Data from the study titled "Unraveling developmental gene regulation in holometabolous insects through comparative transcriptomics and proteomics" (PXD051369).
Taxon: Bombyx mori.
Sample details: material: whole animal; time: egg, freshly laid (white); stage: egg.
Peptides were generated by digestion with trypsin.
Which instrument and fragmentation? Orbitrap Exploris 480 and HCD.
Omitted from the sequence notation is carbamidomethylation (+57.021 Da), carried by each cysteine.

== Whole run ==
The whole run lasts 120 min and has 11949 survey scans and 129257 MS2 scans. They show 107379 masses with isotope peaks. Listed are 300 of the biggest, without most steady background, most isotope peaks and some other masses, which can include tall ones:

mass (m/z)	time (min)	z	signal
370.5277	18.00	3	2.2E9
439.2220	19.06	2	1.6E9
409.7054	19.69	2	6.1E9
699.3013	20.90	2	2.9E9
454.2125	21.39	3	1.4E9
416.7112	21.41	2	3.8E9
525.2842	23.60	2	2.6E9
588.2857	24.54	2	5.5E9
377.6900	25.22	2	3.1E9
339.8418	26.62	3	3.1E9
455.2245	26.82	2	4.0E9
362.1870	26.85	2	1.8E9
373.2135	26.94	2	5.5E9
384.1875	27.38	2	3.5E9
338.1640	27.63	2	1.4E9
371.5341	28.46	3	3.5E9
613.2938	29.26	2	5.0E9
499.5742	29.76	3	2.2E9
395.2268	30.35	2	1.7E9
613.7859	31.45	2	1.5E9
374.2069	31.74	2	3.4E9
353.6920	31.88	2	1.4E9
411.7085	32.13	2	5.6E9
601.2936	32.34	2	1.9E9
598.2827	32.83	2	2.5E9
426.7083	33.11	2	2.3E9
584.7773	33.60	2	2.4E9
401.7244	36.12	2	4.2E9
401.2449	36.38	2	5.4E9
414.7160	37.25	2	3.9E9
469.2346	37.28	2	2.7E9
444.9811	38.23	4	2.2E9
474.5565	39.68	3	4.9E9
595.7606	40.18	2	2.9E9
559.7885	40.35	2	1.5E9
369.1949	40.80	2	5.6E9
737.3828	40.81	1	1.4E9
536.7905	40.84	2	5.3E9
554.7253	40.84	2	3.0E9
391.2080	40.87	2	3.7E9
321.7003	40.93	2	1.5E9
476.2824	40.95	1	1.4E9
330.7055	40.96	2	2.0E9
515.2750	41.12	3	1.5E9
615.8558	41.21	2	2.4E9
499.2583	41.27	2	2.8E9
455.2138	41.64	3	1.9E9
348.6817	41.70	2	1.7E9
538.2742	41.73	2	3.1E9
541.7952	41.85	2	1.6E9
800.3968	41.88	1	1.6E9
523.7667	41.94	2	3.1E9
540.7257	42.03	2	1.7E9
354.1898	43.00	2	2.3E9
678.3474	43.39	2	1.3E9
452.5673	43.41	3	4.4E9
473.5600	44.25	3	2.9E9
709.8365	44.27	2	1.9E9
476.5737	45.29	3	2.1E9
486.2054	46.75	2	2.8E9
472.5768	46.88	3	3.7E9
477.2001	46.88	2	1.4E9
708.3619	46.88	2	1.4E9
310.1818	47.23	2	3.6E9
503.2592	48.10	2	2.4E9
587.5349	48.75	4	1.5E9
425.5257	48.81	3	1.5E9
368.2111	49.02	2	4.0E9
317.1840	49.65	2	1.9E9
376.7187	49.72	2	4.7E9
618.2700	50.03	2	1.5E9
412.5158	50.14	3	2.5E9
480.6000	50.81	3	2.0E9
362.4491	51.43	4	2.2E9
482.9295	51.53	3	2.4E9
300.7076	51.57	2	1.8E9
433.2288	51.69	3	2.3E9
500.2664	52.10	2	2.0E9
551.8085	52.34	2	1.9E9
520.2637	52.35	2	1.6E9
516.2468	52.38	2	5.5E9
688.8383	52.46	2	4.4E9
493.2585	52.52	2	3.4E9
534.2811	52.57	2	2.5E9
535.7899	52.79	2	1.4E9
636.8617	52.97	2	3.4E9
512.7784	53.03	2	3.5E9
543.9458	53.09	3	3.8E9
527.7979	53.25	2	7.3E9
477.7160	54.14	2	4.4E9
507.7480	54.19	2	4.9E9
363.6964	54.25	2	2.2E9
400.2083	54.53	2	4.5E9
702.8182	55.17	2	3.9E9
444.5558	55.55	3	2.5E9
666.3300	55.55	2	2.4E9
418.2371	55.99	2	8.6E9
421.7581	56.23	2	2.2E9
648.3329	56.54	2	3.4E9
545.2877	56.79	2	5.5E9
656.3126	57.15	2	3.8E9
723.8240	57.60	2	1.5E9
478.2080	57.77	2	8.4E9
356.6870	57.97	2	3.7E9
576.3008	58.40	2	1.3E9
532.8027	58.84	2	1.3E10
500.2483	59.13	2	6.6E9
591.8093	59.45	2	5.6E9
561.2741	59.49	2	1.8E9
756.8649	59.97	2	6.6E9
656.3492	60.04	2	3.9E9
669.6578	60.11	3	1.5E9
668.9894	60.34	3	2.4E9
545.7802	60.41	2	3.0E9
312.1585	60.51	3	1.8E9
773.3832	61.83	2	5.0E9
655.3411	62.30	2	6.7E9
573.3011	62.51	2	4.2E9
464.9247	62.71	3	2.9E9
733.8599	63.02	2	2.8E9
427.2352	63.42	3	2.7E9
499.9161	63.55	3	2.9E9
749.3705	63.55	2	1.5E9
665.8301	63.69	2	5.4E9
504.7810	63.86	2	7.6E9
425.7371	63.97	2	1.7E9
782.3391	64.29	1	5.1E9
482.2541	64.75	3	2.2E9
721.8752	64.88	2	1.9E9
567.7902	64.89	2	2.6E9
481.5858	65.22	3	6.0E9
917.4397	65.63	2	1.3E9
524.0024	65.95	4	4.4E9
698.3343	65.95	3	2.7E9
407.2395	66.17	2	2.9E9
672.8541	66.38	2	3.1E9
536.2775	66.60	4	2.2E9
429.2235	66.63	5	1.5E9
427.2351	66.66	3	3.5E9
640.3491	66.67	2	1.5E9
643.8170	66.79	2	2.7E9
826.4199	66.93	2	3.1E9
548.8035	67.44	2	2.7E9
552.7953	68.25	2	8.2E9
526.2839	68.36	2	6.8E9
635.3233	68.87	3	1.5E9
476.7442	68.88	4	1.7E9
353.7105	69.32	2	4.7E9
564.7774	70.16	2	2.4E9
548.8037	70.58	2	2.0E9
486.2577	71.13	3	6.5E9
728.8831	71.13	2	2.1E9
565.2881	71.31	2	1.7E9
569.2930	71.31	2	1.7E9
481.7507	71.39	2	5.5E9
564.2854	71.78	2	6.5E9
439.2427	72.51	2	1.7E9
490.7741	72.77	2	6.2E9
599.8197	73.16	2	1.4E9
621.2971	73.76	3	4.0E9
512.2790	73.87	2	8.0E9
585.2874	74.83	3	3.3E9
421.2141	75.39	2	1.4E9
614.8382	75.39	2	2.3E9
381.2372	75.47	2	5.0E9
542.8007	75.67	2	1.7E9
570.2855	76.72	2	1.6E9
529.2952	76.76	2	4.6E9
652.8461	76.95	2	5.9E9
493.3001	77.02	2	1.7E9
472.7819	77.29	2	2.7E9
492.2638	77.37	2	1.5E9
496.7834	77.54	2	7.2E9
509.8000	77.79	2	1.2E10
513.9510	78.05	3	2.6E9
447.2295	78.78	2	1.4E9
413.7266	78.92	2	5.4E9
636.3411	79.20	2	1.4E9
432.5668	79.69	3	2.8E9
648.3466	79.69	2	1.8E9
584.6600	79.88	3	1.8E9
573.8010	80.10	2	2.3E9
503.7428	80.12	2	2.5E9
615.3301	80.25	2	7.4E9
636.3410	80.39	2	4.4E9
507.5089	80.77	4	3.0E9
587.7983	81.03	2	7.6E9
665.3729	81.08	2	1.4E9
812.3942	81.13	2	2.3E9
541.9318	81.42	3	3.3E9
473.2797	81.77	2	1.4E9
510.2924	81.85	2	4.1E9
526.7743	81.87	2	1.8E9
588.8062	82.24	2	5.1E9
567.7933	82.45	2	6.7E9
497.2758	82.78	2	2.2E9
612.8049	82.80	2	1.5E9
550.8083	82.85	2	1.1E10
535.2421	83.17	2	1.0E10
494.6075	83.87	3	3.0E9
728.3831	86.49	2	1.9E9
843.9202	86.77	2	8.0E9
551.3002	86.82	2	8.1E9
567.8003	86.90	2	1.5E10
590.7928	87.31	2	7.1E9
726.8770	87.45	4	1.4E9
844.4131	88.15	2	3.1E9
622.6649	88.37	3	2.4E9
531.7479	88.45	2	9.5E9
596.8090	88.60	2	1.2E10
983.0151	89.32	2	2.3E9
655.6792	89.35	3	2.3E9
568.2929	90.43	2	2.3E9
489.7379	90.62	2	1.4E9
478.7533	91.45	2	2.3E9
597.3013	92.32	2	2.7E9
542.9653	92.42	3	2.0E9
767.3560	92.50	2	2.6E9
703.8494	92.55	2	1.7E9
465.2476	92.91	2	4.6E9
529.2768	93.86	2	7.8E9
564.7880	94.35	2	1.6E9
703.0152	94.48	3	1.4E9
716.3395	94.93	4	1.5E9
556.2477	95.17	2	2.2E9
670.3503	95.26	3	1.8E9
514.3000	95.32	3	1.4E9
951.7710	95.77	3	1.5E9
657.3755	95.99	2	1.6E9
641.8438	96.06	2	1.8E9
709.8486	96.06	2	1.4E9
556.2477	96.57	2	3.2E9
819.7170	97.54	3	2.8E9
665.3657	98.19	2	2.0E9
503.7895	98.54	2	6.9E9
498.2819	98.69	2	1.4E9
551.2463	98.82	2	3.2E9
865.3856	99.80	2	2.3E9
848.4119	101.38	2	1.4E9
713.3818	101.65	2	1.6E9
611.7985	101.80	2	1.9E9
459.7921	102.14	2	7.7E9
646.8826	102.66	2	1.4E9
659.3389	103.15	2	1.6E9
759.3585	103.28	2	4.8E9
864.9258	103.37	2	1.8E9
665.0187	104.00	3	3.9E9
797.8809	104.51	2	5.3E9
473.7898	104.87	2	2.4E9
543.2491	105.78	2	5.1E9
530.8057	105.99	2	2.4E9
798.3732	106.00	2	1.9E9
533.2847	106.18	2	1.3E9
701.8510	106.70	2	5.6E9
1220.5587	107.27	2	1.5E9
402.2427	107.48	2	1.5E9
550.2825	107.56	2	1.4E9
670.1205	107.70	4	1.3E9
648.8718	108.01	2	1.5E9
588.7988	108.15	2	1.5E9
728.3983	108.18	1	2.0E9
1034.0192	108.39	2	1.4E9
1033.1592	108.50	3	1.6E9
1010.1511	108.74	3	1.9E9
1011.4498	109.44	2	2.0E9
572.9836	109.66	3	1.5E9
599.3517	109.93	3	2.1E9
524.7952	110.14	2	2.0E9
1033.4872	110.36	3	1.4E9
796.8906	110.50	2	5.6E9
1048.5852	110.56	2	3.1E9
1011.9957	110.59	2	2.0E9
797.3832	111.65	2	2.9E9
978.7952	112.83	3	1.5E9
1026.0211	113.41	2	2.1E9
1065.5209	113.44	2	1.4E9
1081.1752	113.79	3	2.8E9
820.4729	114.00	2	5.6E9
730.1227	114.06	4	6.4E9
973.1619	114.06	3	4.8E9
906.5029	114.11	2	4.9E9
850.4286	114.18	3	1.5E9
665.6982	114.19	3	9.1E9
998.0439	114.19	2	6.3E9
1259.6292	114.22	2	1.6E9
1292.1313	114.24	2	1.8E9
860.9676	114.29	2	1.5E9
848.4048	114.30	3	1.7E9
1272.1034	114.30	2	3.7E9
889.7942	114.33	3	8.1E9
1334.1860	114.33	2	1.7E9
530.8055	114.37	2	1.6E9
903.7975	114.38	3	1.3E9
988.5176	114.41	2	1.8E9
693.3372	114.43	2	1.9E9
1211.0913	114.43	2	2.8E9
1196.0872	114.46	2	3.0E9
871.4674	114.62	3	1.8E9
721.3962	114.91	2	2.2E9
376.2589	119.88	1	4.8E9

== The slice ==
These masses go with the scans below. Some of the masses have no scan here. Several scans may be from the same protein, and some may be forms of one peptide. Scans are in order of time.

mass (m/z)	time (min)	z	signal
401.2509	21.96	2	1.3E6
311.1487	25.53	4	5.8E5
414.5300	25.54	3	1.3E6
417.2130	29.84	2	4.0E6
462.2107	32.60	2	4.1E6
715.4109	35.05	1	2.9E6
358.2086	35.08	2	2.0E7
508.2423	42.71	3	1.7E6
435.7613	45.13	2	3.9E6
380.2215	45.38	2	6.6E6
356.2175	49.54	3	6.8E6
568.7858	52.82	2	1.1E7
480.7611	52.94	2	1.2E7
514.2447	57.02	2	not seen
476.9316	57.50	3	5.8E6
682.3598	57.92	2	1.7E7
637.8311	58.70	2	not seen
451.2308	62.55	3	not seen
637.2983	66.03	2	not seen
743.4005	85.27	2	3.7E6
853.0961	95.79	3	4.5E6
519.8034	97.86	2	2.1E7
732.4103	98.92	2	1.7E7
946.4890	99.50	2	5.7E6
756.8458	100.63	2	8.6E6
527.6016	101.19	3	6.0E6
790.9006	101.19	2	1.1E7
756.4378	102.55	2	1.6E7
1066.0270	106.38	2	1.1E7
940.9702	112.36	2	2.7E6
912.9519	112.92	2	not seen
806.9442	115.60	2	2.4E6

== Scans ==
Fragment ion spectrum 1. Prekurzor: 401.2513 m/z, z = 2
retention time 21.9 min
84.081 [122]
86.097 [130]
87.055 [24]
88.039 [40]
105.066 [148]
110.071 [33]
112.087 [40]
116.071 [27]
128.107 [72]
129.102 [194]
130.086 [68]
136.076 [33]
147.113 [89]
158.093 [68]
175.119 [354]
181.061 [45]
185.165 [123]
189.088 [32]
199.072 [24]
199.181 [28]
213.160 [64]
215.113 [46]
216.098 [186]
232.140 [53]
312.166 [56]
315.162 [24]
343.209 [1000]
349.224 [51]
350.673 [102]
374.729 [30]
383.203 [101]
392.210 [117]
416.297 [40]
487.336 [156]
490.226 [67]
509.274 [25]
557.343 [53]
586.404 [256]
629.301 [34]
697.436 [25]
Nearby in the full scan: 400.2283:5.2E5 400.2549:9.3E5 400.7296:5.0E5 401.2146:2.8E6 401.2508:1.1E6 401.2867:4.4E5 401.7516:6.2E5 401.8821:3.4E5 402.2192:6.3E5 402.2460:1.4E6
Interpreted peaks: 84.081 imm(K-NH3); 86.097 imm(L/I); 112.087 imm(R-NH3); 158.093 y(1)-NH3; 175.119 y(1); 199.072 b(2)-NH3; 216.098 b(2); 349.224 y(6)-NH3++; 416.297 y(3); 487.336 y(4); 586.404 y(5); 697.436 y(6)-NH3
Top hit: SQVALKR
Confidence: highly likely, 95%
Not ruled out: none close
Source protein: Ribosomal protein L36A (RpL36A, Q5UAQ1)

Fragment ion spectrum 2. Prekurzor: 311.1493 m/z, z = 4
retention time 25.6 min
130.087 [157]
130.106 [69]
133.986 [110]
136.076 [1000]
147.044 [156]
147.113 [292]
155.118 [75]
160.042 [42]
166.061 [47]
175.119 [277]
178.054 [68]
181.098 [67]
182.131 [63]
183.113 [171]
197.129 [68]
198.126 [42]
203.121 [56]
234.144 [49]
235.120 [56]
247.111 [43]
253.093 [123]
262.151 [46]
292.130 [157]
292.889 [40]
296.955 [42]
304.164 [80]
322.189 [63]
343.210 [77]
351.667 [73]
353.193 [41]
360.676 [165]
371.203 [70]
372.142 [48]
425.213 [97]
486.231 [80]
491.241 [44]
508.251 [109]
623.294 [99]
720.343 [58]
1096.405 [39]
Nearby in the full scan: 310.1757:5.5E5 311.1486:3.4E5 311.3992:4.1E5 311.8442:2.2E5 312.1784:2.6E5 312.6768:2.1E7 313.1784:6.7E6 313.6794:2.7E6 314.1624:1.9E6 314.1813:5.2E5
Interpreted peaks: 130.087 y(1)-NH3; 136.076 imm(Y); 147.113 y(1); 234.144 y(2); 235.120 int. PH; 253.093 int. HD; 292.130 b(2); 351.667 y(6)-H2O++; 353.193 y(3)-H2O; 360.676 y(6)++; 371.203 y(3); 486.231 y(4); 623.294 y(5); 720.343 y(6)
Top hit: YQVMPHDHSK
Confidence: almost certain, 99%
Not ruled out: none close
Source protein: Multifunctional fusion protein (101741966, A0A8R1WLM8)

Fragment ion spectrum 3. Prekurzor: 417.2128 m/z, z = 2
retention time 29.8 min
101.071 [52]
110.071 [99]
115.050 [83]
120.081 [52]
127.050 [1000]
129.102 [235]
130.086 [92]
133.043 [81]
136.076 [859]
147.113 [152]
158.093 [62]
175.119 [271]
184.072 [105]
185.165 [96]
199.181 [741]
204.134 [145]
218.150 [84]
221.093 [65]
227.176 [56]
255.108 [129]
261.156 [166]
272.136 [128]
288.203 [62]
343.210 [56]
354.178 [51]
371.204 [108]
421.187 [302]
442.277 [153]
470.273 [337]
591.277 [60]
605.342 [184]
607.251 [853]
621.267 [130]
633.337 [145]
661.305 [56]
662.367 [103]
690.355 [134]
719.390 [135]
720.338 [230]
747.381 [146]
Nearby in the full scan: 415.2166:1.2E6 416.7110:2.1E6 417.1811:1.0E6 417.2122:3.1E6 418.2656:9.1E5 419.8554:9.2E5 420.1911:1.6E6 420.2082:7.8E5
Interpreted peaks: 129.102 y(1)-H2O; 130.086 y(1)-NH3; 133.043 imm(C(cam)); 147.113 y(1); 199.181 a(2); 204.134 y(2); 227.176 b(2); 261.156 y(3); 421.187 y(4); 607.251 y(6); 720.338 y(7)
Top hit: LIGECGGK
Confidence: almost certain, 99%
Not ruled out: none close
Source protein: Multifunctional fusion protein (101741966, A0A8R1WLM8)

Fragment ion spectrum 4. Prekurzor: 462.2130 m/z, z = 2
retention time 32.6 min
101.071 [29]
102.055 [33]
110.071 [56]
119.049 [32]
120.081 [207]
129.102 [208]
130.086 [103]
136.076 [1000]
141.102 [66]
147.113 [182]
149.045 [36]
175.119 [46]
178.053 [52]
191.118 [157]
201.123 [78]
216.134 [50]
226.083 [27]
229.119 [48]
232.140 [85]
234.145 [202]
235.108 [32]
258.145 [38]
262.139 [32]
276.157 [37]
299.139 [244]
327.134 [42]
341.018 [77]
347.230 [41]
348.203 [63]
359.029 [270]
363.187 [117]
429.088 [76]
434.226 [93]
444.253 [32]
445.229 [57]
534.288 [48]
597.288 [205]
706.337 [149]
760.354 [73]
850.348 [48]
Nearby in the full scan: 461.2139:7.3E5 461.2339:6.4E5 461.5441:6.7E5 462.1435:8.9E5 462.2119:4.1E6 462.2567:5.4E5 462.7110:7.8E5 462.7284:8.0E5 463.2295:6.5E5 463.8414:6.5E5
Interpreted peaks: 102.055 imm(E); 129.102 y(1)-H2O; 130.086 y(1)-NH3; 136.076 imm(Y); 147.113 y(1); 235.108 int. YA; 258.145 y(2)-H2O; 276.157 y(2); 299.139 a(2); 327.134 b(2); 363.187 y(3); 434.226 y(4); 597.288 y(5); 760.354 y(6)
Top hit: YYYASEK
Confidence: almost certain, 98%
Not ruled out: none close
Source protein: Multifunctional fusion protein (101741966, A0A8R1WLM8)

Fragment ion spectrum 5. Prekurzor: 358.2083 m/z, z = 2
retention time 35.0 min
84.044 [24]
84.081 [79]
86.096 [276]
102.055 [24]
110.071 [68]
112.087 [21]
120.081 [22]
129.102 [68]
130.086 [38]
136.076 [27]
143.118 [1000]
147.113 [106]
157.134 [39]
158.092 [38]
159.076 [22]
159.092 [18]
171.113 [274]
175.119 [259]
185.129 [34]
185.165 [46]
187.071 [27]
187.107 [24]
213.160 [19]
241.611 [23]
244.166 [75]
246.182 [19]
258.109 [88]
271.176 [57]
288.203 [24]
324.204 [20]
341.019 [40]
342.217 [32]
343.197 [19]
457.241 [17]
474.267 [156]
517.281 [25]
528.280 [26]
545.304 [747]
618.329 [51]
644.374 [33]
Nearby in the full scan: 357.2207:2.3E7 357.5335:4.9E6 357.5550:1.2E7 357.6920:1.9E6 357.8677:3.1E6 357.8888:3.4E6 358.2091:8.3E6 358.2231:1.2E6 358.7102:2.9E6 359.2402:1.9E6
Interpreted peaks: 86.096 imm(L/I); 112.087 imm(R-NH3); 143.118 a(2); 157.134 int. AI-CO; 158.092 y(1)-NH3; 159.076 int. AD-CO; 171.113 b(2); 175.119 y(1); 185.129 int. AI; 187.071 int. AD; 258.109 int. ADA; 271.176 y(2)-NH3; 288.203 y(2); 342.217 y(3)-NH3; 457.241 y(4)-NH3; 474.267 y(4); 528.280 y(5)-NH3; 545.304 y(5); 644.374 y(6)
Top hit: AVADAIR
Confidence: highly likely, 85%
Not ruled out: none close

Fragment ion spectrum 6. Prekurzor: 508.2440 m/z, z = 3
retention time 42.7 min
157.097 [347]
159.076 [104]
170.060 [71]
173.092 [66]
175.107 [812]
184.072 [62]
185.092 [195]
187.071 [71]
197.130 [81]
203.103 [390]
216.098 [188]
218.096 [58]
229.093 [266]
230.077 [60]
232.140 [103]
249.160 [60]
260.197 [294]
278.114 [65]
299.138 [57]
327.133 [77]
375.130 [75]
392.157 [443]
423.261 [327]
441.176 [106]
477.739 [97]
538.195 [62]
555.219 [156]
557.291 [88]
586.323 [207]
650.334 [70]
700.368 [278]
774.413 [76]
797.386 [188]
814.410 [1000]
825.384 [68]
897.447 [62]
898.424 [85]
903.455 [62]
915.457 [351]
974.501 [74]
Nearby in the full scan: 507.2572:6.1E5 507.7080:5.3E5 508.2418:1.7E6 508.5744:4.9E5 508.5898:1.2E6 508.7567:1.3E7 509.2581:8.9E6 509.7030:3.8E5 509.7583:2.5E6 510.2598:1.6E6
Interpreted peaks: 230.077 b(2); 774.413 y(6); 903.455 y(7); 974.501 y(8)
Top hit: NDFTAAEEDQVRK
Confidence: highly likely, 90%
Not ruled out: none close
Source protein: S-phase kinase-associated protein (733106, Q1HQ42)
Apparently also in the isolation window: TTNNYYLK, 2+, precursor 508.76. Ions: 203.103 b(2); 260.197 y(2); 423.261 y(3); 586.323 y(4); 700.368 y(5); 814.410 y(6); 915.457 y(7)

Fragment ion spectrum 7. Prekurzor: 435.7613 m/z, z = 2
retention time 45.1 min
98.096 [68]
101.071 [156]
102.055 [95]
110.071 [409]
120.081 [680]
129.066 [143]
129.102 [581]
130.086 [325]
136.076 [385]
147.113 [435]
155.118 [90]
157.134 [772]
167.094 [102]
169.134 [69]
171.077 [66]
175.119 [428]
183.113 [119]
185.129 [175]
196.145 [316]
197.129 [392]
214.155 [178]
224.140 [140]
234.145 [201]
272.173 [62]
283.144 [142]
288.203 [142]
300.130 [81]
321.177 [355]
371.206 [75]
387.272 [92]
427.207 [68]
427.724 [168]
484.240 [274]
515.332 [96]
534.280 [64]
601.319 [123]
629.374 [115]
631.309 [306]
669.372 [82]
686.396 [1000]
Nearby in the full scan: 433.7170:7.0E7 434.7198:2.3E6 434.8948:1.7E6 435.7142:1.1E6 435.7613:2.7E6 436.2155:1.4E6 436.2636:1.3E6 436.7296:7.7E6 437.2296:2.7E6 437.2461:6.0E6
Interpreted peaks: 101.071 imm(Q); 157.134 a(2); 175.119 y(1); 185.129 b(2); 214.155 a(3); 224.140 b(3)-H2O; 288.203 y(2); 300.130 int. GNQ; 387.272 y(3); 515.332 y(4); 629.374 y(5); 669.372 y(6)-NH3; 686.396 y(6)
Top hit: ALGNQVIR
Confidence: almost certain, 99%
Not ruled out: none close
Source protein: Dynamin (A0A8R2C700)

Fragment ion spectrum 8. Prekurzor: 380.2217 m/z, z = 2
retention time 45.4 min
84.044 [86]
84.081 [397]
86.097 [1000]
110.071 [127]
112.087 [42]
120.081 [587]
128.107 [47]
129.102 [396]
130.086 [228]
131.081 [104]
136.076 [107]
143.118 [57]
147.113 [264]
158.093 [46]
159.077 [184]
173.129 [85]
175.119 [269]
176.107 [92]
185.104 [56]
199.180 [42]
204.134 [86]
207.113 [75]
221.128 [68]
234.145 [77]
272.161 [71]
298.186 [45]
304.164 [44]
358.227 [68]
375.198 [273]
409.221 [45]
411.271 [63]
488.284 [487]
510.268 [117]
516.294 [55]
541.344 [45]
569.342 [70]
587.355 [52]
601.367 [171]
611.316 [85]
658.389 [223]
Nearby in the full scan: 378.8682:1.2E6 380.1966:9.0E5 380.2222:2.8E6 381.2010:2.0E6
Interpreted peaks: 84.044 imm(E-H2O); 86.097 imm(L/I); 112.087 imm(R-NH3); 131.081 a(2); 158.093 y(1)-NH3; 159.077 b(2); 175.119 y(1); 272.161 b(3); 304.164 y(2); 375.198 y(3); 488.284 y(4); 601.367 y(5); 658.389 y(6)
Top hit: TGLLAER
Confidence: almost certain, 99%
Not ruled out: none close
Source protein: Multifunctional fusion protein (101741966, A0A8R1WLM8)

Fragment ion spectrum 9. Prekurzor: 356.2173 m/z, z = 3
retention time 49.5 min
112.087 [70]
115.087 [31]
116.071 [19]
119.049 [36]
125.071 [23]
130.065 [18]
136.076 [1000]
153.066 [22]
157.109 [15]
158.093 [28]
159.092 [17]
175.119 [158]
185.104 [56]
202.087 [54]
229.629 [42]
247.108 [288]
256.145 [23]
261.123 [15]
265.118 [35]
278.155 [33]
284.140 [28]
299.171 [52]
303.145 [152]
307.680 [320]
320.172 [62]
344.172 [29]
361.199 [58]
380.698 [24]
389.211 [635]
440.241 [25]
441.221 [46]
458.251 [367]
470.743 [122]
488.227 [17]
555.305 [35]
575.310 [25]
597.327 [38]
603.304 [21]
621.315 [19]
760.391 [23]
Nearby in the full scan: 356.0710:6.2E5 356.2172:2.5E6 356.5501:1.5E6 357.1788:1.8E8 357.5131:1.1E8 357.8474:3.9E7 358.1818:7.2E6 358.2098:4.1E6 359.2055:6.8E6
Interpreted peaks: no assignments
Top hit: no peptide assigned

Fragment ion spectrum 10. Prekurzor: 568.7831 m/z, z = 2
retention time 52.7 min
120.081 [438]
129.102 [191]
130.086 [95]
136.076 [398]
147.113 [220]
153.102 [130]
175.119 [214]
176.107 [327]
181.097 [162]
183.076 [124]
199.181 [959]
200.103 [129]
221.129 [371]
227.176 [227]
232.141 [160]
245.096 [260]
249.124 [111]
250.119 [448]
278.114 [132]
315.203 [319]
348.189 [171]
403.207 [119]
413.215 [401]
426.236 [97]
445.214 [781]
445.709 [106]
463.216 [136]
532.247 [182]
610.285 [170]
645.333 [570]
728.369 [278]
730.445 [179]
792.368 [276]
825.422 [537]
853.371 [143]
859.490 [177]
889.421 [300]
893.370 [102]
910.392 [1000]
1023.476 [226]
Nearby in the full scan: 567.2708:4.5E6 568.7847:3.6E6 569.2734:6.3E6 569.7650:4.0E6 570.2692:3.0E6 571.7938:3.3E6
Interpreted peaks: 120.081 imm(F); 129.102 y(1)-H2O; 130.086 y(1)-NH3; 147.113 y(1); 199.181 a(2); 227.176 b(2); 348.189 y(3); 463.216 y(4); 610.285 y(5); 853.371 y(8); 893.370 y(9)-NH3; 910.392 y(9); 1023.476 y(10)
Top hit: ILGGGEFDNSK
Confidence: almost certain, 99%
Not ruled out: none close
Source protein: Multifunctional fusion protein (101741966, A0A8R1WLM8)

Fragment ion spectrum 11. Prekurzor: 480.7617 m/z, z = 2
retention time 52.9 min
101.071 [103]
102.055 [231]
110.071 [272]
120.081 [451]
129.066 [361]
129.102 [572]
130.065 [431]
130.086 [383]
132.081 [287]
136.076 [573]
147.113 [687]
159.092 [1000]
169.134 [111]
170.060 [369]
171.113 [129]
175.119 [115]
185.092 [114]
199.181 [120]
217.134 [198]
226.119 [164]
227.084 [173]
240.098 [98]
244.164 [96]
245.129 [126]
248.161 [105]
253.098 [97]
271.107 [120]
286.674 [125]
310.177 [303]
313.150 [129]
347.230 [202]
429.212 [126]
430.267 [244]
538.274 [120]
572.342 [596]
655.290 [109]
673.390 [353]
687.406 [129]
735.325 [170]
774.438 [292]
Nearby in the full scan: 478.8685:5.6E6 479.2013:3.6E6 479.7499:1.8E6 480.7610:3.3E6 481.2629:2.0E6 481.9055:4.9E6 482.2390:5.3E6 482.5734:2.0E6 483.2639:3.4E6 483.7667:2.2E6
Interpreted peaks: 101.071 imm(Q); 129.102 y(1)-H2O; 130.086 y(1)-NH3; 147.113 y(1); 159.092 imm(W); 286.674 y(5)++; 313.150 int. PQS; 347.230 y(3); 572.342 y(5); 673.390 y(6); 774.438 y(7)
Top hit: WTTPQSIK
Confidence: almost certain, 99%
Not ruled out: none close
Source protein: Multifunctional fusion protein (101741966, A0A8R1WLM8)

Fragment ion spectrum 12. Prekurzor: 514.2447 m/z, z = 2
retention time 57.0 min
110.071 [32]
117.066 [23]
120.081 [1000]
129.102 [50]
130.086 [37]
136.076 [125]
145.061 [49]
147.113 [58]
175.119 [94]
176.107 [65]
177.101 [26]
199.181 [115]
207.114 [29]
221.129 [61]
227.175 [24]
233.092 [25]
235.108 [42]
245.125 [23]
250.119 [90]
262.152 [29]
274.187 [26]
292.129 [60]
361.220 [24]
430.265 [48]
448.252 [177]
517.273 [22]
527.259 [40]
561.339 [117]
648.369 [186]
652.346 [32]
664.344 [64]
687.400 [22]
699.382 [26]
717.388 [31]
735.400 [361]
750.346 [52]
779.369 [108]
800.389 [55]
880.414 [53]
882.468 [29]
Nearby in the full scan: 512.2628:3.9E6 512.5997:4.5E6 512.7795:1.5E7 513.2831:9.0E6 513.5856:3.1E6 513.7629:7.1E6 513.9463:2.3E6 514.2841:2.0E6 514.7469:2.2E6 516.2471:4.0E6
Interpreted peaks: 120.081 imm(F); 175.119 y(1); 221.129 a(2); 274.187 y(2); 517.273 y(4); 664.344 y(5); 779.369 y(6); 880.414 y(7)
Top hit: FTDFNEVR
Confidence: almost certain, 99%
Not ruled out: none close
Source protein: Dynamin (A0A8R2C700)
Apparently also in the isolation window: SGFSSISVSR, 2+, precursor 513.76. Ions: 145.061 b(2); 262.152 y(2); 292.129 b(3); 361.220 y(3); 448.252 y(4); 561.339 y(5); 648.369 y(6); 735.400 y(7); 882.468 y(8)

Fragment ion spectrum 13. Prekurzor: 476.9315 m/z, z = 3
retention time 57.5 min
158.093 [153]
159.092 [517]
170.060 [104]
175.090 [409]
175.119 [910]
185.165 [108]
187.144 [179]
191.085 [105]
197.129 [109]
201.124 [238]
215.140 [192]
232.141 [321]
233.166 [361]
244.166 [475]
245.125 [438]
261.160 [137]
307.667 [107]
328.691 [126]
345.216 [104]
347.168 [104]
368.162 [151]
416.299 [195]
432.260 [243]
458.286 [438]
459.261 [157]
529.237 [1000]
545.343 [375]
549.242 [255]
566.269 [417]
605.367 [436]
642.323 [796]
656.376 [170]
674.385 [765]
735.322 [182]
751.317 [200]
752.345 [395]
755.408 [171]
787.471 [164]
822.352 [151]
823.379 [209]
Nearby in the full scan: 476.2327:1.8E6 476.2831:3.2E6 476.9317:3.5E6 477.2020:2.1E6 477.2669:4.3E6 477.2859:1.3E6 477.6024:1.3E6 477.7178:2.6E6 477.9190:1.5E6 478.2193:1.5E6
Interpreted peaks: 158.093 y(1)-NH3; 175.119 y(1); 328.691 y(5)-H2O++; 416.299 y(3); 529.237 b(4); 545.343 y(4); 642.323 b(5); 656.376 y(5)-H2O; 674.385 y(5); 755.408 b(6); 787.471 y(6)
Top hit: ERQDLIEELKR
Confidence: almost certain, 99%
Not ruled out: none close
Source protein: Multifunctional fusion protein (101741966, A0A8R1WLM8)

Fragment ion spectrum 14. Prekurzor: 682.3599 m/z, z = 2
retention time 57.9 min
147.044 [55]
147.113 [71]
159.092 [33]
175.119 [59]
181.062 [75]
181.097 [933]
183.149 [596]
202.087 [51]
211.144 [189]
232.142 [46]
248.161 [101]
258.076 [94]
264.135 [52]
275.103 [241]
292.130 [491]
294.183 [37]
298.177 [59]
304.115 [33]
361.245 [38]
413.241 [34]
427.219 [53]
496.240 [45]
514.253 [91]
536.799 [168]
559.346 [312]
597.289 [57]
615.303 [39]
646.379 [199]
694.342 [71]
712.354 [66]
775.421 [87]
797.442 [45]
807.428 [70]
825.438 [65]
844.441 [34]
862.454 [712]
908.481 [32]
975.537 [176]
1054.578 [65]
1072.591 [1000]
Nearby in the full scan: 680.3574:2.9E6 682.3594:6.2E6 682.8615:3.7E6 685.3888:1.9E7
Interpreted peaks: 147.113 y(1); 183.149 int. PI-CO; 211.144 int. PI; 248.161 y(2); 264.135 a(2); 275.103 b(2)-NH3; 292.130 b(2); 298.177 int. PIS; 304.115 int. SES; 361.245 y(3); 413.241 int. PTIT; 427.219 int. PISE; 514.253 int. PISES; 536.799 y(10)++; 559.346 y(5); 646.379 y(6); 775.421 y(7); 844.441 y(8)-H2O; 862.454 y(8); 975.537 y(9); 1054.578 y(10)-H2O; 1072.591 y(10)
Top hit: YQPISESPTITK
Confidence: almost certain, 99%
Not ruled out: none close
Source protein: Multifunctional fusion protein (101741966, A0A8R1WLM8)

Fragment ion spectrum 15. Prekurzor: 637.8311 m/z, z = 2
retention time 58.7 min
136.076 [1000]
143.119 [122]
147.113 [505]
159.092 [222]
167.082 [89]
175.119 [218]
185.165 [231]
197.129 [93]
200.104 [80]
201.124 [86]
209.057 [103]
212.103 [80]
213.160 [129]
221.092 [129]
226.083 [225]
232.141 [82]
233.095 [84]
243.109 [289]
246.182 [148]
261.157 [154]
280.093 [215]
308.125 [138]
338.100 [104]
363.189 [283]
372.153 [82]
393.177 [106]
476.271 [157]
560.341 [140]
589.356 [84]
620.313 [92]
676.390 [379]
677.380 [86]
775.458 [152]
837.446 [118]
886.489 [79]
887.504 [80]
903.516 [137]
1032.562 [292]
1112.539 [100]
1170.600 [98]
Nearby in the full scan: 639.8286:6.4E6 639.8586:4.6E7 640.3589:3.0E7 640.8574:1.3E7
Interpreted peaks: 147.113 y(1); 226.083 b(2)-NH3; 243.109 b(2); 363.189 y(3); 372.153 b(3); 476.271 y(4); 589.356 y(5); 676.390 y(6); 775.458 y(7); 886.489 y(8)-NH3; 903.516 y(8); 1032.562 y(9)
Top hit: NQEQVSLLSEK
Confidence: almost certain, 99%
Not ruled out: none close
Source protein: Luc7-like protein 3 (A0A8R2GCL8)

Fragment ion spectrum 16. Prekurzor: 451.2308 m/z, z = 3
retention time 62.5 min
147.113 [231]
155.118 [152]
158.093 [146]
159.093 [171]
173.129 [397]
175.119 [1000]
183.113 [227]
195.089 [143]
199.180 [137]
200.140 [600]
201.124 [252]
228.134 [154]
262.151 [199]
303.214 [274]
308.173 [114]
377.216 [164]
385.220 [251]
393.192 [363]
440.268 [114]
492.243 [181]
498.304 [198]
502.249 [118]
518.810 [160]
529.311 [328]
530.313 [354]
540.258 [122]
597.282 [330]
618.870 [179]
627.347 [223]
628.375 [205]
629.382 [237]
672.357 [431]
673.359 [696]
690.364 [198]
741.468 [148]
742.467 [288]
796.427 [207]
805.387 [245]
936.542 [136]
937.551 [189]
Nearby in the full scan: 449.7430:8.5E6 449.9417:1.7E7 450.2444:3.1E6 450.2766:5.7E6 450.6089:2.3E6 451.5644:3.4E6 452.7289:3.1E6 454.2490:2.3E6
Interpreted peaks: 158.093 y(1)-NH3; 175.119 y(1); 262.151 y(2); 385.220 b(3); 393.192 y(3); 498.304 b(4); 540.258 y(4); 597.282 y(5); 627.347 b(5)
Top hit: LRDLEQGFMSR
Confidence: almost certain, 99%
Not ruled out: none close
Source protein: Dynamin (A0A8R2C700)

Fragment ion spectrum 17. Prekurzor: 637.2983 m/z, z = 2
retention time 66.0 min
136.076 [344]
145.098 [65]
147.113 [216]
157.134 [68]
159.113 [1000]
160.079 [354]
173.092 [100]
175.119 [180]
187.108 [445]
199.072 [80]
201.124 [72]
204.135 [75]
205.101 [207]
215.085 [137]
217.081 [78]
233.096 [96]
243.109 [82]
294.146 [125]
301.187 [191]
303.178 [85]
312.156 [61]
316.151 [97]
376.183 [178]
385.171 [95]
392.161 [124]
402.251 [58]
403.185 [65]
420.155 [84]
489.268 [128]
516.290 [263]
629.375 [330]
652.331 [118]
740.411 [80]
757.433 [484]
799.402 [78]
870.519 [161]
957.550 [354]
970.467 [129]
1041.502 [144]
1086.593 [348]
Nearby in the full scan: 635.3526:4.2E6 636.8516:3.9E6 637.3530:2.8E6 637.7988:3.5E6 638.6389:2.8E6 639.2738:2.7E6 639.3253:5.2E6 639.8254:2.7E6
Interpreted peaks: 136.076 imm(Y); 147.113 y(1); 205.101 a(2); 215.085 b(2)-H2O; 233.096 b(2); 243.109 int. AGN; 376.183 y(3); 489.268 y(4); 652.331 y(5); 799.402 y(6); 970.467 y(8); 1041.502 y(9)
Top hit: MTAGNFYINDK
Confidence: almost certain, 99%
Not ruled out: none close
Source protein: Multifunctional fusion protein (101741966, A0A8R1WLM8)
Apparently also in the isolation window: SVESLQINVQR, 2+, precursor 636.85. Ions: 175.119 y(1); 187.108 b(2); 303.178 y(2); 316.151 b(3); 403.185 b(4); 516.290 y(4); 629.375 y(5); 757.433 y(6); 870.519 y(7); 957.550 y(8); 1086.593 y(9)

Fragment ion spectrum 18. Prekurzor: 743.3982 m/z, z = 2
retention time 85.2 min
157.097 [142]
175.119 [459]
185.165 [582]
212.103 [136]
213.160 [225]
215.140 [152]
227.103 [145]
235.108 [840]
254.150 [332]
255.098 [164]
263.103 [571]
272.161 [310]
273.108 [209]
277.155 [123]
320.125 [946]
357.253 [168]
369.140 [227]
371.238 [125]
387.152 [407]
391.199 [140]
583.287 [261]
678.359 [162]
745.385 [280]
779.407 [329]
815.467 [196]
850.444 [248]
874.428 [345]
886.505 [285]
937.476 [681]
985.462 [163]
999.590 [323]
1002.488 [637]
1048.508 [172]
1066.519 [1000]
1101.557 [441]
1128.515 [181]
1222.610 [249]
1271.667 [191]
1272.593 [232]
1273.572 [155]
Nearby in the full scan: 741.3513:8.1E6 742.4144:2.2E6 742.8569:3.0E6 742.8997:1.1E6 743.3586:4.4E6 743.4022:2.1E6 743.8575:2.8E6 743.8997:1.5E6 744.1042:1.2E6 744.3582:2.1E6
Interpreted peaks: 175.119 y(1); 215.140 b(2); 254.150 b(3)-H2O; 272.161 b(3); 387.152 int. EEAG; 745.385 y(7); 874.428 y(8); 985.462 y(9)-NH3; 1002.488 y(9); 1101.557 y(10); 1271.667 y(12)
Top hit: ITGLVQEAEEAGIR
Confidence: almost certain, 99%
Not ruled out: none close
Source protein: Luc7-like protein 3 (A0A8R2GCL8)
Apparently also in the isolation window: DFGVESATFQVER, 2+, precursor 742.86. Ions: 263.103 b(2); 320.125 b(3); 678.359 y(5); 779.407 y(6); 850.444 y(7); 937.476 y(8); 1066.519 y(9); 1222.610 y(11)

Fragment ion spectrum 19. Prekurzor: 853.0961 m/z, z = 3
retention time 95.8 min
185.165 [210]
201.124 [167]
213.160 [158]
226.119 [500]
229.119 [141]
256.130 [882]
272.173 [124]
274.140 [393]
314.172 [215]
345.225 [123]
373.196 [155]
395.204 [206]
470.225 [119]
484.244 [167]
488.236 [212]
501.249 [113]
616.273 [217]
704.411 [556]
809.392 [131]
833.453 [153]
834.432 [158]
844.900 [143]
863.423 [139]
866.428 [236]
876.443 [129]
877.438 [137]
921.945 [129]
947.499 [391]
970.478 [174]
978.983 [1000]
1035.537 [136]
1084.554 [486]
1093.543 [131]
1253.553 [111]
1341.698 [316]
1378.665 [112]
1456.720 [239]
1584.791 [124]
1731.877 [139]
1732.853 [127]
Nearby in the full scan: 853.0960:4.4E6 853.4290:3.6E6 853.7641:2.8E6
Interpreted peaks: 185.165 int. VL-CO; 201.124 int. SI; 213.160 int. VL; 226.119 int. PQ; 229.119 int. DL; 256.130 b(3)-H2O; 274.140 b(3); 314.172 int. VVD; 395.204 y(3); 470.225 b(5)-H2O; 488.236 b(5); 501.249 int. PQFQ; 616.273 int. PQFQD; 704.411 y(6); 833.453 y(7); 866.428 y(15)++; 921.945 y(16)-NH3++; 947.499 y(8); 970.478 y(17)-NH3++; 978.983 y(17)++; 1084.554 y(9); 1341.698 y(12); 1456.720 y(13); 1584.791 y(14)
Top hit: SSVVDLPQFQDGSIHNEPVLGYR
Confidence: almost certain, 99%
Not ruled out: none close
Source protein: Multifunctional fusion protein (101741966, A0A8R1WLM8)

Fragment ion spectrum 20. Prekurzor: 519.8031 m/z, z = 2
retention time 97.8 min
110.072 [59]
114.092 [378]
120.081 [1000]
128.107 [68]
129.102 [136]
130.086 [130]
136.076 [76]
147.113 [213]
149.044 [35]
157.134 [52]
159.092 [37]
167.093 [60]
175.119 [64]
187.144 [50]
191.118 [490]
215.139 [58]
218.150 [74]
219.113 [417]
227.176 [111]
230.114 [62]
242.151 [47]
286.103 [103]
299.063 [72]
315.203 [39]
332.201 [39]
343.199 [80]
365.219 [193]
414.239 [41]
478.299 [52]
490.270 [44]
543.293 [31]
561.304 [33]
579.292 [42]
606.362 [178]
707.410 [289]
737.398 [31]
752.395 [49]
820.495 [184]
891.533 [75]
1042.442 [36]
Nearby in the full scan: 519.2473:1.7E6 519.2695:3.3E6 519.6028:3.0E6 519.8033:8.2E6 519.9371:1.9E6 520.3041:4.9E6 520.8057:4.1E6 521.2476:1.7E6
Interpreted peaks: 120.081 imm(F); 129.102 y(1)-H2O; 130.086 y(1)-NH3; 147.113 y(1); 187.144 int. LT-CO; 191.118 a(2); 215.139 int. LT; 218.150 y(2); 219.113 b(2); 230.114 int. TGA; 242.151 int. GAI; 332.201 b(3); 343.199 int. ALTG; 365.219 y(3); 478.299 y(4); 490.270 b(5); 543.293 b(6)-H2O; 561.304 b(6); 606.362 y(6); 707.410 y(7); 820.495 y(8); 891.533 y(9)
Top hit: FALTGAIFAK
Confidence: almost certain, 99%
Not ruled out: none close
Source protein: Multifunctional fusion protein (101741966, A0A8R1WLM8)

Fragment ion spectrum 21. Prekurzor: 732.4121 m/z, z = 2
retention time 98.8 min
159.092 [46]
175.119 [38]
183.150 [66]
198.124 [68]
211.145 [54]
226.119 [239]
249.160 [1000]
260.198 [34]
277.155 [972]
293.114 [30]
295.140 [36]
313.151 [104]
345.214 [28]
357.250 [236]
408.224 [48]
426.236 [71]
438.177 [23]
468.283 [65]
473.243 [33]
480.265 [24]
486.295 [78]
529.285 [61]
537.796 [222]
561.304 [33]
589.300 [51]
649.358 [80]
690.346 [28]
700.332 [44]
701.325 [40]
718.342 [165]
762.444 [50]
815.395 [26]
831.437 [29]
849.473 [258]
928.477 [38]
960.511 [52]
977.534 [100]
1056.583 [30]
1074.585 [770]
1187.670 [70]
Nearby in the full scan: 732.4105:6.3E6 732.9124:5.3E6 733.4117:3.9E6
Interpreted peaks: 183.150 int. IP-CO; 198.124 int. PQ-CO; 211.145 int. IP; 226.119 int. PQ; 249.160 a(2); 260.198 y(2); 277.155 b(2); 293.114 int. YE; 295.140 int. PQS-H2O; 313.151 int. PQS; 357.250 y(3); 426.236 int. IPQS; 468.283 y(4)-H2O; 480.265 y(8)-H2O++; 486.295 y(4); 529.285 y(9)-NH3++; 537.796 y(9)++; 589.300 int. PQSLY; 649.358 y(5); 718.342 int. PQSLYE; 762.444 y(6); 849.473 y(7); 977.534 y(8); 1056.583 y(9)-H2O; 1074.585 y(9); 1187.670 y(10)
Top hit: IYIPQSLYEPIK
Confidence: almost certain, 99%
Not ruled out: none close
Source protein: Multifunctional fusion protein (101741966, A0A8R1WLM8)

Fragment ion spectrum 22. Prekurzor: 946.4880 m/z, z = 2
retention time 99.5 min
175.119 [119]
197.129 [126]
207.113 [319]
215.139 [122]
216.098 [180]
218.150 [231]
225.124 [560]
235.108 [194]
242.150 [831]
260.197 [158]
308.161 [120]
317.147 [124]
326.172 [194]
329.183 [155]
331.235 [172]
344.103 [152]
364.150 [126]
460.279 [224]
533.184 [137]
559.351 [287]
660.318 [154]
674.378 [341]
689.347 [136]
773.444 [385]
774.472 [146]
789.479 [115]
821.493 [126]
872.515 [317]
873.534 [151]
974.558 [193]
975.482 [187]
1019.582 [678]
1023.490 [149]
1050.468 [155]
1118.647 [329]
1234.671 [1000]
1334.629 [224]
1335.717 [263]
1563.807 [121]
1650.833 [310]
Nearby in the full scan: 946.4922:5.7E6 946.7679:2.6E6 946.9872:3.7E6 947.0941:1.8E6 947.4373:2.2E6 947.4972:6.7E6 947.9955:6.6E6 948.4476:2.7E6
Interpreted peaks: 216.098 int. QS; 218.150 y(2); 225.124 b(2)-NH3; 242.150 b(2); 329.183 b(3); 331.235 y(3); 460.279 y(4); 559.351 y(5); 674.378 y(6); 773.444 y(7); 872.515 y(8); 1019.582 y(9); 1118.647 y(10); 1563.807 y(14); 1650.833 y(15)
Top hit: LQSSDNEVFVVDVEIAK
Confidence: almost certain, 99%
Not ruled out: none close
Source protein: S-phase kinase-associated protein (733106, Q1HQ42)

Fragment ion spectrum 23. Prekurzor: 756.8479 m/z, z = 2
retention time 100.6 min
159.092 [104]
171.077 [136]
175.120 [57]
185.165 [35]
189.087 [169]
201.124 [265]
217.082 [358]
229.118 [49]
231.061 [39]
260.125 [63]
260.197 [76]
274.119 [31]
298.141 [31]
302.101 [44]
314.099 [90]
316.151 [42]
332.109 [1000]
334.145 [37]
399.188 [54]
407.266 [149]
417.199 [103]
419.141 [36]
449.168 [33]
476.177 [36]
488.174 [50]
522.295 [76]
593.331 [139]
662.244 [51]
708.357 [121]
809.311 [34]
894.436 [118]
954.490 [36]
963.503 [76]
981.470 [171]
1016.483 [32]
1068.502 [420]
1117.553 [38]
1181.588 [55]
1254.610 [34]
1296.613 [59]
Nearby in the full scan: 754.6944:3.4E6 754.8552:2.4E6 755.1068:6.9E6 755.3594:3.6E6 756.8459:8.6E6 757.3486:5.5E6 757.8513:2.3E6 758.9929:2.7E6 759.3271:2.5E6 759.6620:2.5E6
Interpreted peaks: 159.092 imm(W); 189.087 a(2); 201.124 int. IS; 217.082 b(2); 229.118 int. DI; 231.061 int. DD; 260.197 y(2); 274.119 int. SW; 298.141 int. DIS-H2O; 302.101 int. DAD; 314.099 b(3)-H2O; 316.151 int. DIS; 332.109 b(3); 407.266 y(3); 449.168 int. DADF; 476.177 int. SSWD; 522.295 y(4); 593.331 y(5); 708.357 y(6); 894.436 y(7); 981.470 y(8); 1068.502 y(9); 1181.588 y(10); 1296.613 y(11)
Top hit: TDDISSWDADFLK
Confidence: almost certain, 99%
Not ruled out: none close
Source protein: S-phase kinase-associated protein (733106, Q1HQ42)

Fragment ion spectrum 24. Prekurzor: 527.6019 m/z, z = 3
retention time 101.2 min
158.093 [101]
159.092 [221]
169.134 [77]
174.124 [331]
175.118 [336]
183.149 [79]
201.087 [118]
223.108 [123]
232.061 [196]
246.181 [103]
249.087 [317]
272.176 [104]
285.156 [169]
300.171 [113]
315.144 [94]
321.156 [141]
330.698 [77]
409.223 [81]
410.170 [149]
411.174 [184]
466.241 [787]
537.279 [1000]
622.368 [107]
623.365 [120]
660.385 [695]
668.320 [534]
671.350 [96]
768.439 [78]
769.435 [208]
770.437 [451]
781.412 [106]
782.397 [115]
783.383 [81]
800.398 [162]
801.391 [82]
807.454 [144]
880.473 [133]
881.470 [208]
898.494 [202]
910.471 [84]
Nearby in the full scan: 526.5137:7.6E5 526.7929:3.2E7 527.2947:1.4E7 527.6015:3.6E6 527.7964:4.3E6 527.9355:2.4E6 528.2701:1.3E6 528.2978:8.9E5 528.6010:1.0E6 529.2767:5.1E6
Interpreted peaks: 158.093 y(1)-NH3; 159.092 imm(W); 175.118 y(1); 201.087 int. AE; 272.176 a(2); 300.171 b(2); 315.144 int. WQ; 321.156 y(2)-NH3; 409.223 y(3); 466.241 y(4); 537.279 y(5); 668.320 y(6); 671.350 b(6); 781.412 y(7); 782.397 b(7)-H2O; 800.398 b(7)
Top hit: IWQTAAELMAGAYR
Confidence: almost certain, 99%
Not ruled out: none close
Source protein: Multifunctional fusion protein (101741966, A0A8R1WLM8)

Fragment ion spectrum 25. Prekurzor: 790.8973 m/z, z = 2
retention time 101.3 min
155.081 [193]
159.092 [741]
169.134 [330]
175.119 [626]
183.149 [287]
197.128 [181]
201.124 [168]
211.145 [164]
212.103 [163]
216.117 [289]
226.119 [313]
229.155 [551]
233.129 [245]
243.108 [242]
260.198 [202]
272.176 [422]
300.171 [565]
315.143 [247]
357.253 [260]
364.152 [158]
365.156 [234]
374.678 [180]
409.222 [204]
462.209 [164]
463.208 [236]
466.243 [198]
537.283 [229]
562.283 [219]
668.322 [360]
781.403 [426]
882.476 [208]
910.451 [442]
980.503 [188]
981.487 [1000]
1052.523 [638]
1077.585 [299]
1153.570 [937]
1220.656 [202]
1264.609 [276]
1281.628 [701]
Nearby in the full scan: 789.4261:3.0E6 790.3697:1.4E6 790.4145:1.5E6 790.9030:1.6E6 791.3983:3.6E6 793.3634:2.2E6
Same neutral mass as scan 24, at another charge and at about the same time. Shared peaks include scan 24's b(2), y(1), y(3), y(4), y(5), y(6) and y(7).
Interpreted peaks: 159.092 imm(W); 175.119 y(1); 272.176 a(2); 300.171 b(2); 409.222 y(3); 466.243 y(4); 537.283 y(5); 668.322 y(6); 781.403 y(7); 910.451 y(8); 981.487 y(9); 1052.523 y(10); 1153.570 y(11); 1264.609 y(12)-NH3; 1281.628 y(12)
Top hit: IWQTAAELMAGAYR
Confidence: almost certain, 99%
Not ruled out: none close
Source protein: Multifunctional fusion protein (101741966, A0A8R1WLM8)

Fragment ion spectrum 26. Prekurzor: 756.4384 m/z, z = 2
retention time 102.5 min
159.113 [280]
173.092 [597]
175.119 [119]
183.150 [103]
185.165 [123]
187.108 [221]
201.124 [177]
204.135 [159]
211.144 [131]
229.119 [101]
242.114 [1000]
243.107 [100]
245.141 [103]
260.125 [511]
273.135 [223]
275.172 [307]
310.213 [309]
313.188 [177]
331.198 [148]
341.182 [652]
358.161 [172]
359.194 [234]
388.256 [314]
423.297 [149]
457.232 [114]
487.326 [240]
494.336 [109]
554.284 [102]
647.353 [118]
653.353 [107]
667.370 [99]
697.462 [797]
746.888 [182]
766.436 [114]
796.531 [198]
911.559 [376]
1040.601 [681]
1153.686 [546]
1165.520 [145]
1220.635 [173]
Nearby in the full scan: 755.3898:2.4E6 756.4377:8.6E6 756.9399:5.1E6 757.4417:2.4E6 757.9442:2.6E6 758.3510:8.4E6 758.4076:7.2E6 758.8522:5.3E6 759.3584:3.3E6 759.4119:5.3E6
Interpreted peaks: 173.092 b(2); 183.150 int. PI-CO; 187.108 y(2)-NH3; 204.135 y(2); 211.144 int. PI; 242.114 b(3)-H2O; 260.125 b(3); 275.172 y(3); 310.213 int. VPI; 331.198 a(4); 341.182 b(4)-H2O; 358.161 int. IED; 359.194 b(4); 388.256 y(4); 423.297 int. PIVI; 457.232 int. VIED; 487.326 y(5); 494.336 int. PIVIA; 697.462 y(7); 796.531 y(8); 911.559 y(9); 1040.601 y(10); 1153.686 y(11)
Top hit: TASVIEDVPIVIAGK
Confidence: almost certain, 99%
Not ruled out: none close
Source protein: Multifunctional fusion protein (101741966, A0A8R1WLM8)

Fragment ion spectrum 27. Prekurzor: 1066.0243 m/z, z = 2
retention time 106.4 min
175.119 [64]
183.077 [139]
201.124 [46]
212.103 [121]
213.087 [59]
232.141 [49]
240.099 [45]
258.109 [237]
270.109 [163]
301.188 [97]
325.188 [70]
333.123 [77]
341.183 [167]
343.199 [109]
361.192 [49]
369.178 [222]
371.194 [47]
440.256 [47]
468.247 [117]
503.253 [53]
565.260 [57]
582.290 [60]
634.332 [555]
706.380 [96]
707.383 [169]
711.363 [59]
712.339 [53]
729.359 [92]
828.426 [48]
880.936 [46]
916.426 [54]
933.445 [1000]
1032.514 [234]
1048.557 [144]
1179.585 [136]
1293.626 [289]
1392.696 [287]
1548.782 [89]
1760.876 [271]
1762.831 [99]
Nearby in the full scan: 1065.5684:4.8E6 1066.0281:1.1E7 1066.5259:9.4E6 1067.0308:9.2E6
Interpreted peaks: 175.119 y(1); 183.077 b(2)-H2O; 213.087 int. PD; 232.141 y(2); 240.099 b(3)-H2O; 258.109 b(3); 270.109 int. PDG; 343.199 a(4); 369.178 int. PDGV; 371.194 b(4); 468.247 b(5); 565.260 b(6)-H2O; 582.290 int. PDGVVN; 634.332 y(6); 880.936 y(17)++; 916.426 y(9)-NH3; 933.445 y(9); 1032.514 y(10); 1179.585 y(11); 1293.626 y(12); 1392.696 y(13); 1548.782 y(15); 1760.876 y(17)
Top hit: EAGLPDGVVNFVPSDGPTFGR
Confidence: almost certain, 99%
Not ruled out: none close
Source protein: Multifunctional fusion protein (101741966, A0A8R1WLM8)

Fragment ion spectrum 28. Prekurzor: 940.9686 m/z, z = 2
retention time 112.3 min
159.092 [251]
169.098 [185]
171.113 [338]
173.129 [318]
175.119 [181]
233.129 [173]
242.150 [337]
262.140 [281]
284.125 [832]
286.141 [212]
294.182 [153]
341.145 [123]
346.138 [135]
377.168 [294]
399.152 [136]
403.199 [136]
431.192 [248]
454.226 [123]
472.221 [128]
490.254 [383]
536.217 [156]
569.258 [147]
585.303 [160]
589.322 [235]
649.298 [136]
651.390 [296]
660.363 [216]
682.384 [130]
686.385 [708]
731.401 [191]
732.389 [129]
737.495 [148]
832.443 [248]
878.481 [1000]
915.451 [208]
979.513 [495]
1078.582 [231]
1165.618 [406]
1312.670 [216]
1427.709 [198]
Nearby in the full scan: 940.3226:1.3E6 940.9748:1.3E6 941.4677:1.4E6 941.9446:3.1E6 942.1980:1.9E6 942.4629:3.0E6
Interpreted peaks: 171.113 b(2); 242.150 int. AAV; 262.140 y(2); 284.125 int. DPA; 286.141 b(3); 341.145 int. GDPA; 377.168 y(3); 399.152 int. DPAD; 431.192 int. PADF; 454.226 b(5); 490.254 y(4); 569.258 b(6); 589.322 y(5); 660.363 y(6); 731.401 y(7); 832.443 y(8); 979.513 y(9); 1078.582 y(10); 1165.618 y(11); 1427.709 y(13)
Top hit: IGDPADFSVFTAAVIDDK
Confidence: almost certain, 99%
Not ruled out: none close
Source protein: Multifunctional fusion protein (101741966, A0A8R1WLM8)

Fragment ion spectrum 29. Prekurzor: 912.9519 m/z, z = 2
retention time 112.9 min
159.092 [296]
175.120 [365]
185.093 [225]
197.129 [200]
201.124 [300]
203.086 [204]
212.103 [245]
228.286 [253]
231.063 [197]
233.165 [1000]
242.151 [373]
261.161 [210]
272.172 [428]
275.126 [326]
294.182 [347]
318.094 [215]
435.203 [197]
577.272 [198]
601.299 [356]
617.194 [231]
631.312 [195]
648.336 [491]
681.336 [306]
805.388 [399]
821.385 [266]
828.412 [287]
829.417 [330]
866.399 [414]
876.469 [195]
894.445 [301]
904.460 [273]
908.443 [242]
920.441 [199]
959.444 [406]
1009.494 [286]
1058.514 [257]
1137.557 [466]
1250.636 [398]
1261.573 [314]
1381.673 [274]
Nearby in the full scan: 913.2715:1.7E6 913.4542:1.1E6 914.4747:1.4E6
Interpreted peaks: 175.120 y(1); 203.086 b(2); 908.443 y(7); 1009.494 y(8); 1137.557 y(9); 1250.636 y(10); 1381.673 y(11)
Top hit: AMLQMIQTLQTDFER
Confidence: almost certain, 99%
Not ruled out: none close
Source protein: Dynamin (A0A8R2C700)

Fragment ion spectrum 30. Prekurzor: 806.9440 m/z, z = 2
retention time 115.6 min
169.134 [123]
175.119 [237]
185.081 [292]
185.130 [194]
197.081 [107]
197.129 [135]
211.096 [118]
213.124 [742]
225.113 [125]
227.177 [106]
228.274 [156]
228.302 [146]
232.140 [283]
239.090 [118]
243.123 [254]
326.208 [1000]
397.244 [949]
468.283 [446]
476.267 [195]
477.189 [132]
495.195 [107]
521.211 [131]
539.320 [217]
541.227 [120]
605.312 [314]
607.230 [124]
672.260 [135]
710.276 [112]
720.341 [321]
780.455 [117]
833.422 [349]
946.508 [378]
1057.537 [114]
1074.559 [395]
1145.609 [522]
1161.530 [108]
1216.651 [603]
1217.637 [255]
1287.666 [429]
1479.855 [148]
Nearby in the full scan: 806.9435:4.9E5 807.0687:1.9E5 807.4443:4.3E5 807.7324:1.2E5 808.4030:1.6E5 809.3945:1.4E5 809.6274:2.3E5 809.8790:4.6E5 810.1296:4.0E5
Interpreted peaks: 175.119 y(1); 185.130 a(2); 213.124 b(2); 227.177 int. LL; 232.140 y(2); 326.208 b(3); 397.244 b(4); 468.283 b(5); 476.267 y(4); 539.320 b(6); 605.312 y(5); 720.341 y(6); 780.455 b(8); 833.422 y(7); 946.508 y(8); 1057.537 y(9)-NH3; 1074.559 y(9); 1145.609 y(10); 1216.651 y(11); 1287.666 y(12)
Top hit: [+42.0106]-AVLAAAQLLDELMGR
Confidence: almost certain, 99%
Not ruled out: none close
Source protein: Luc7-like protein 3 (A0A8R2GCL8)

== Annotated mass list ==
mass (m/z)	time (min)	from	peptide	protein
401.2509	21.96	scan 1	SQVALKR	RpL36A
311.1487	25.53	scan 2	YQVMPHDHSK	Multifunctional fusion protein (A0A8R1WLM8)
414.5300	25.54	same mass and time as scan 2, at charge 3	YQVMPHDHSK	Multifunctional fusion protein (A0A8R1WLM8)
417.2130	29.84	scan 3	LIGECGGK	Multifunctional fusion protein (A0A8R1WLM8)
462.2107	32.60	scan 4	YYYASEK	Multifunctional fusion protein (A0A8R1WLM8)
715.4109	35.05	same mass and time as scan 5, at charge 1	AVADAIR	-
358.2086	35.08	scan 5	AVADAIR	-
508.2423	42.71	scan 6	NDFTAAEEDQVRK	S-phase kinase-associated protein (Q1HQ42)
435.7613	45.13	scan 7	ALGNQVIR	Dynamin (A0A8R2C700)
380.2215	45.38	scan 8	TGLLAER	Multifunctional fusion protein (A0A8R1WLM8)
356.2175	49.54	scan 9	unknown	-
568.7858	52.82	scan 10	ILGGGEFDNSK	Multifunctional fusion protein (A0A8R1WLM8)
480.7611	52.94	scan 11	WTTPQSIK	Multifunctional fusion protein (A0A8R1WLM8)
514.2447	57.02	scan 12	FTDFNEVR	Dynamin (A0A8R2C700)
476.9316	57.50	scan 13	ERQDLIEELKR	Multifunctional fusion protein (A0A8R1WLM8)
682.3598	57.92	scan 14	YQPISESPTITK	Multifunctional fusion protein (A0A8R1WLM8)
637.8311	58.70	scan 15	NQEQVSLLSEK	Luc7-like protein 3 (A0A8R2GCL8)
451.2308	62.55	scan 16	LRDLEQGFMSR	Dynamin (A0A8R2C700)
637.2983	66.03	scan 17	MTAGNFYINDK	Multifunctional fusion protein (A0A8R1WLM8)
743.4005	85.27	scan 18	ITGLVQEAEEAGIR	Luc7-like protein 3 (A0A8R2GCL8)
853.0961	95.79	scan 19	SSVVDLPQFQDGSIHNEPVLGYR	Multifunctional fusion protein (A0A8R1WLM8)
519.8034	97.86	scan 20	FALTGAIFAK	Multifunctional fusion protein (A0A8R1WLM8)
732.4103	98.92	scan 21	IYIPQSLYEPIK	Multifunctional fusion protein (A0A8R1WLM8)
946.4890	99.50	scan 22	LQSSDNEVFVVDVEIAK	S-phase kinase-associated protein (Q1HQ42)
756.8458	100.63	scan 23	TDDISSWDADFLK	S-phase kinase-associated protein (Q1HQ42)
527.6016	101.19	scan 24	IWQTAAELMAGAYR	Multifunctional fusion protein (A0A8R1WLM8)
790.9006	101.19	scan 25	IWQTAAELMAGAYR	Multifunctional fusion protein (A0A8R1WLM8)
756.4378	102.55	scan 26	TASVIEDVPIVIAGK	Multifunctional fusion protein (A0A8R1WLM8)
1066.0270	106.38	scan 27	EAGLPDGVVNFVPSDGPTFGR	Multifunctional fusion protein (A0A8R1WLM8)
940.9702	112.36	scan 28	IGDPADFSVFTAAVIDDK	Multifunctional fusion protein (A0A8R1WLM8)
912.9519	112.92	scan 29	AMLQMIQTLQTDFER	Dynamin (A0A8R2C700)
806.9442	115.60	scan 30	[+42.0106]-AVLAAAQLLDELMGR	Luc7-like protein 3 (A0A8R2GCL8)

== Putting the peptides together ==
- Scans 2, 3, 4, 8, 10, 11, 13, 14, 17, 19, 20, 21, 24, 25, 26, 27 and 28: 16 peptides of Multifunctional fusion protein (101741966, A0A8R1WLM8). These scans cover residues 19-41, 46-71, 80-89, 94-100, 127-140, 183-194, 253-273, 313-320, 356-374, 379-396, 416-426, 477-486, 500-510 and 542-549 of its 565 residues.
- Scans 6, 22 and 23: 3 peptides of S-phase kinase-associated protein (733106, Q1HQ42). These scans cover residues 6-22, 81-93 and 142-154 of its 162 residues.
- Scans 7, 12, 16 and 29: 4 peptides of Dynamin (A0A8R2C700). These scans cover residues 92-99, 329-343, 515-522 and 572-582 of its 918 residues.
- Scans 15, 18 and 30: 3 peptides of Luc7-like protein 3 (A0A8R2GCL8). These scans cover residues 2-16 and 130-154 of its 382 residues.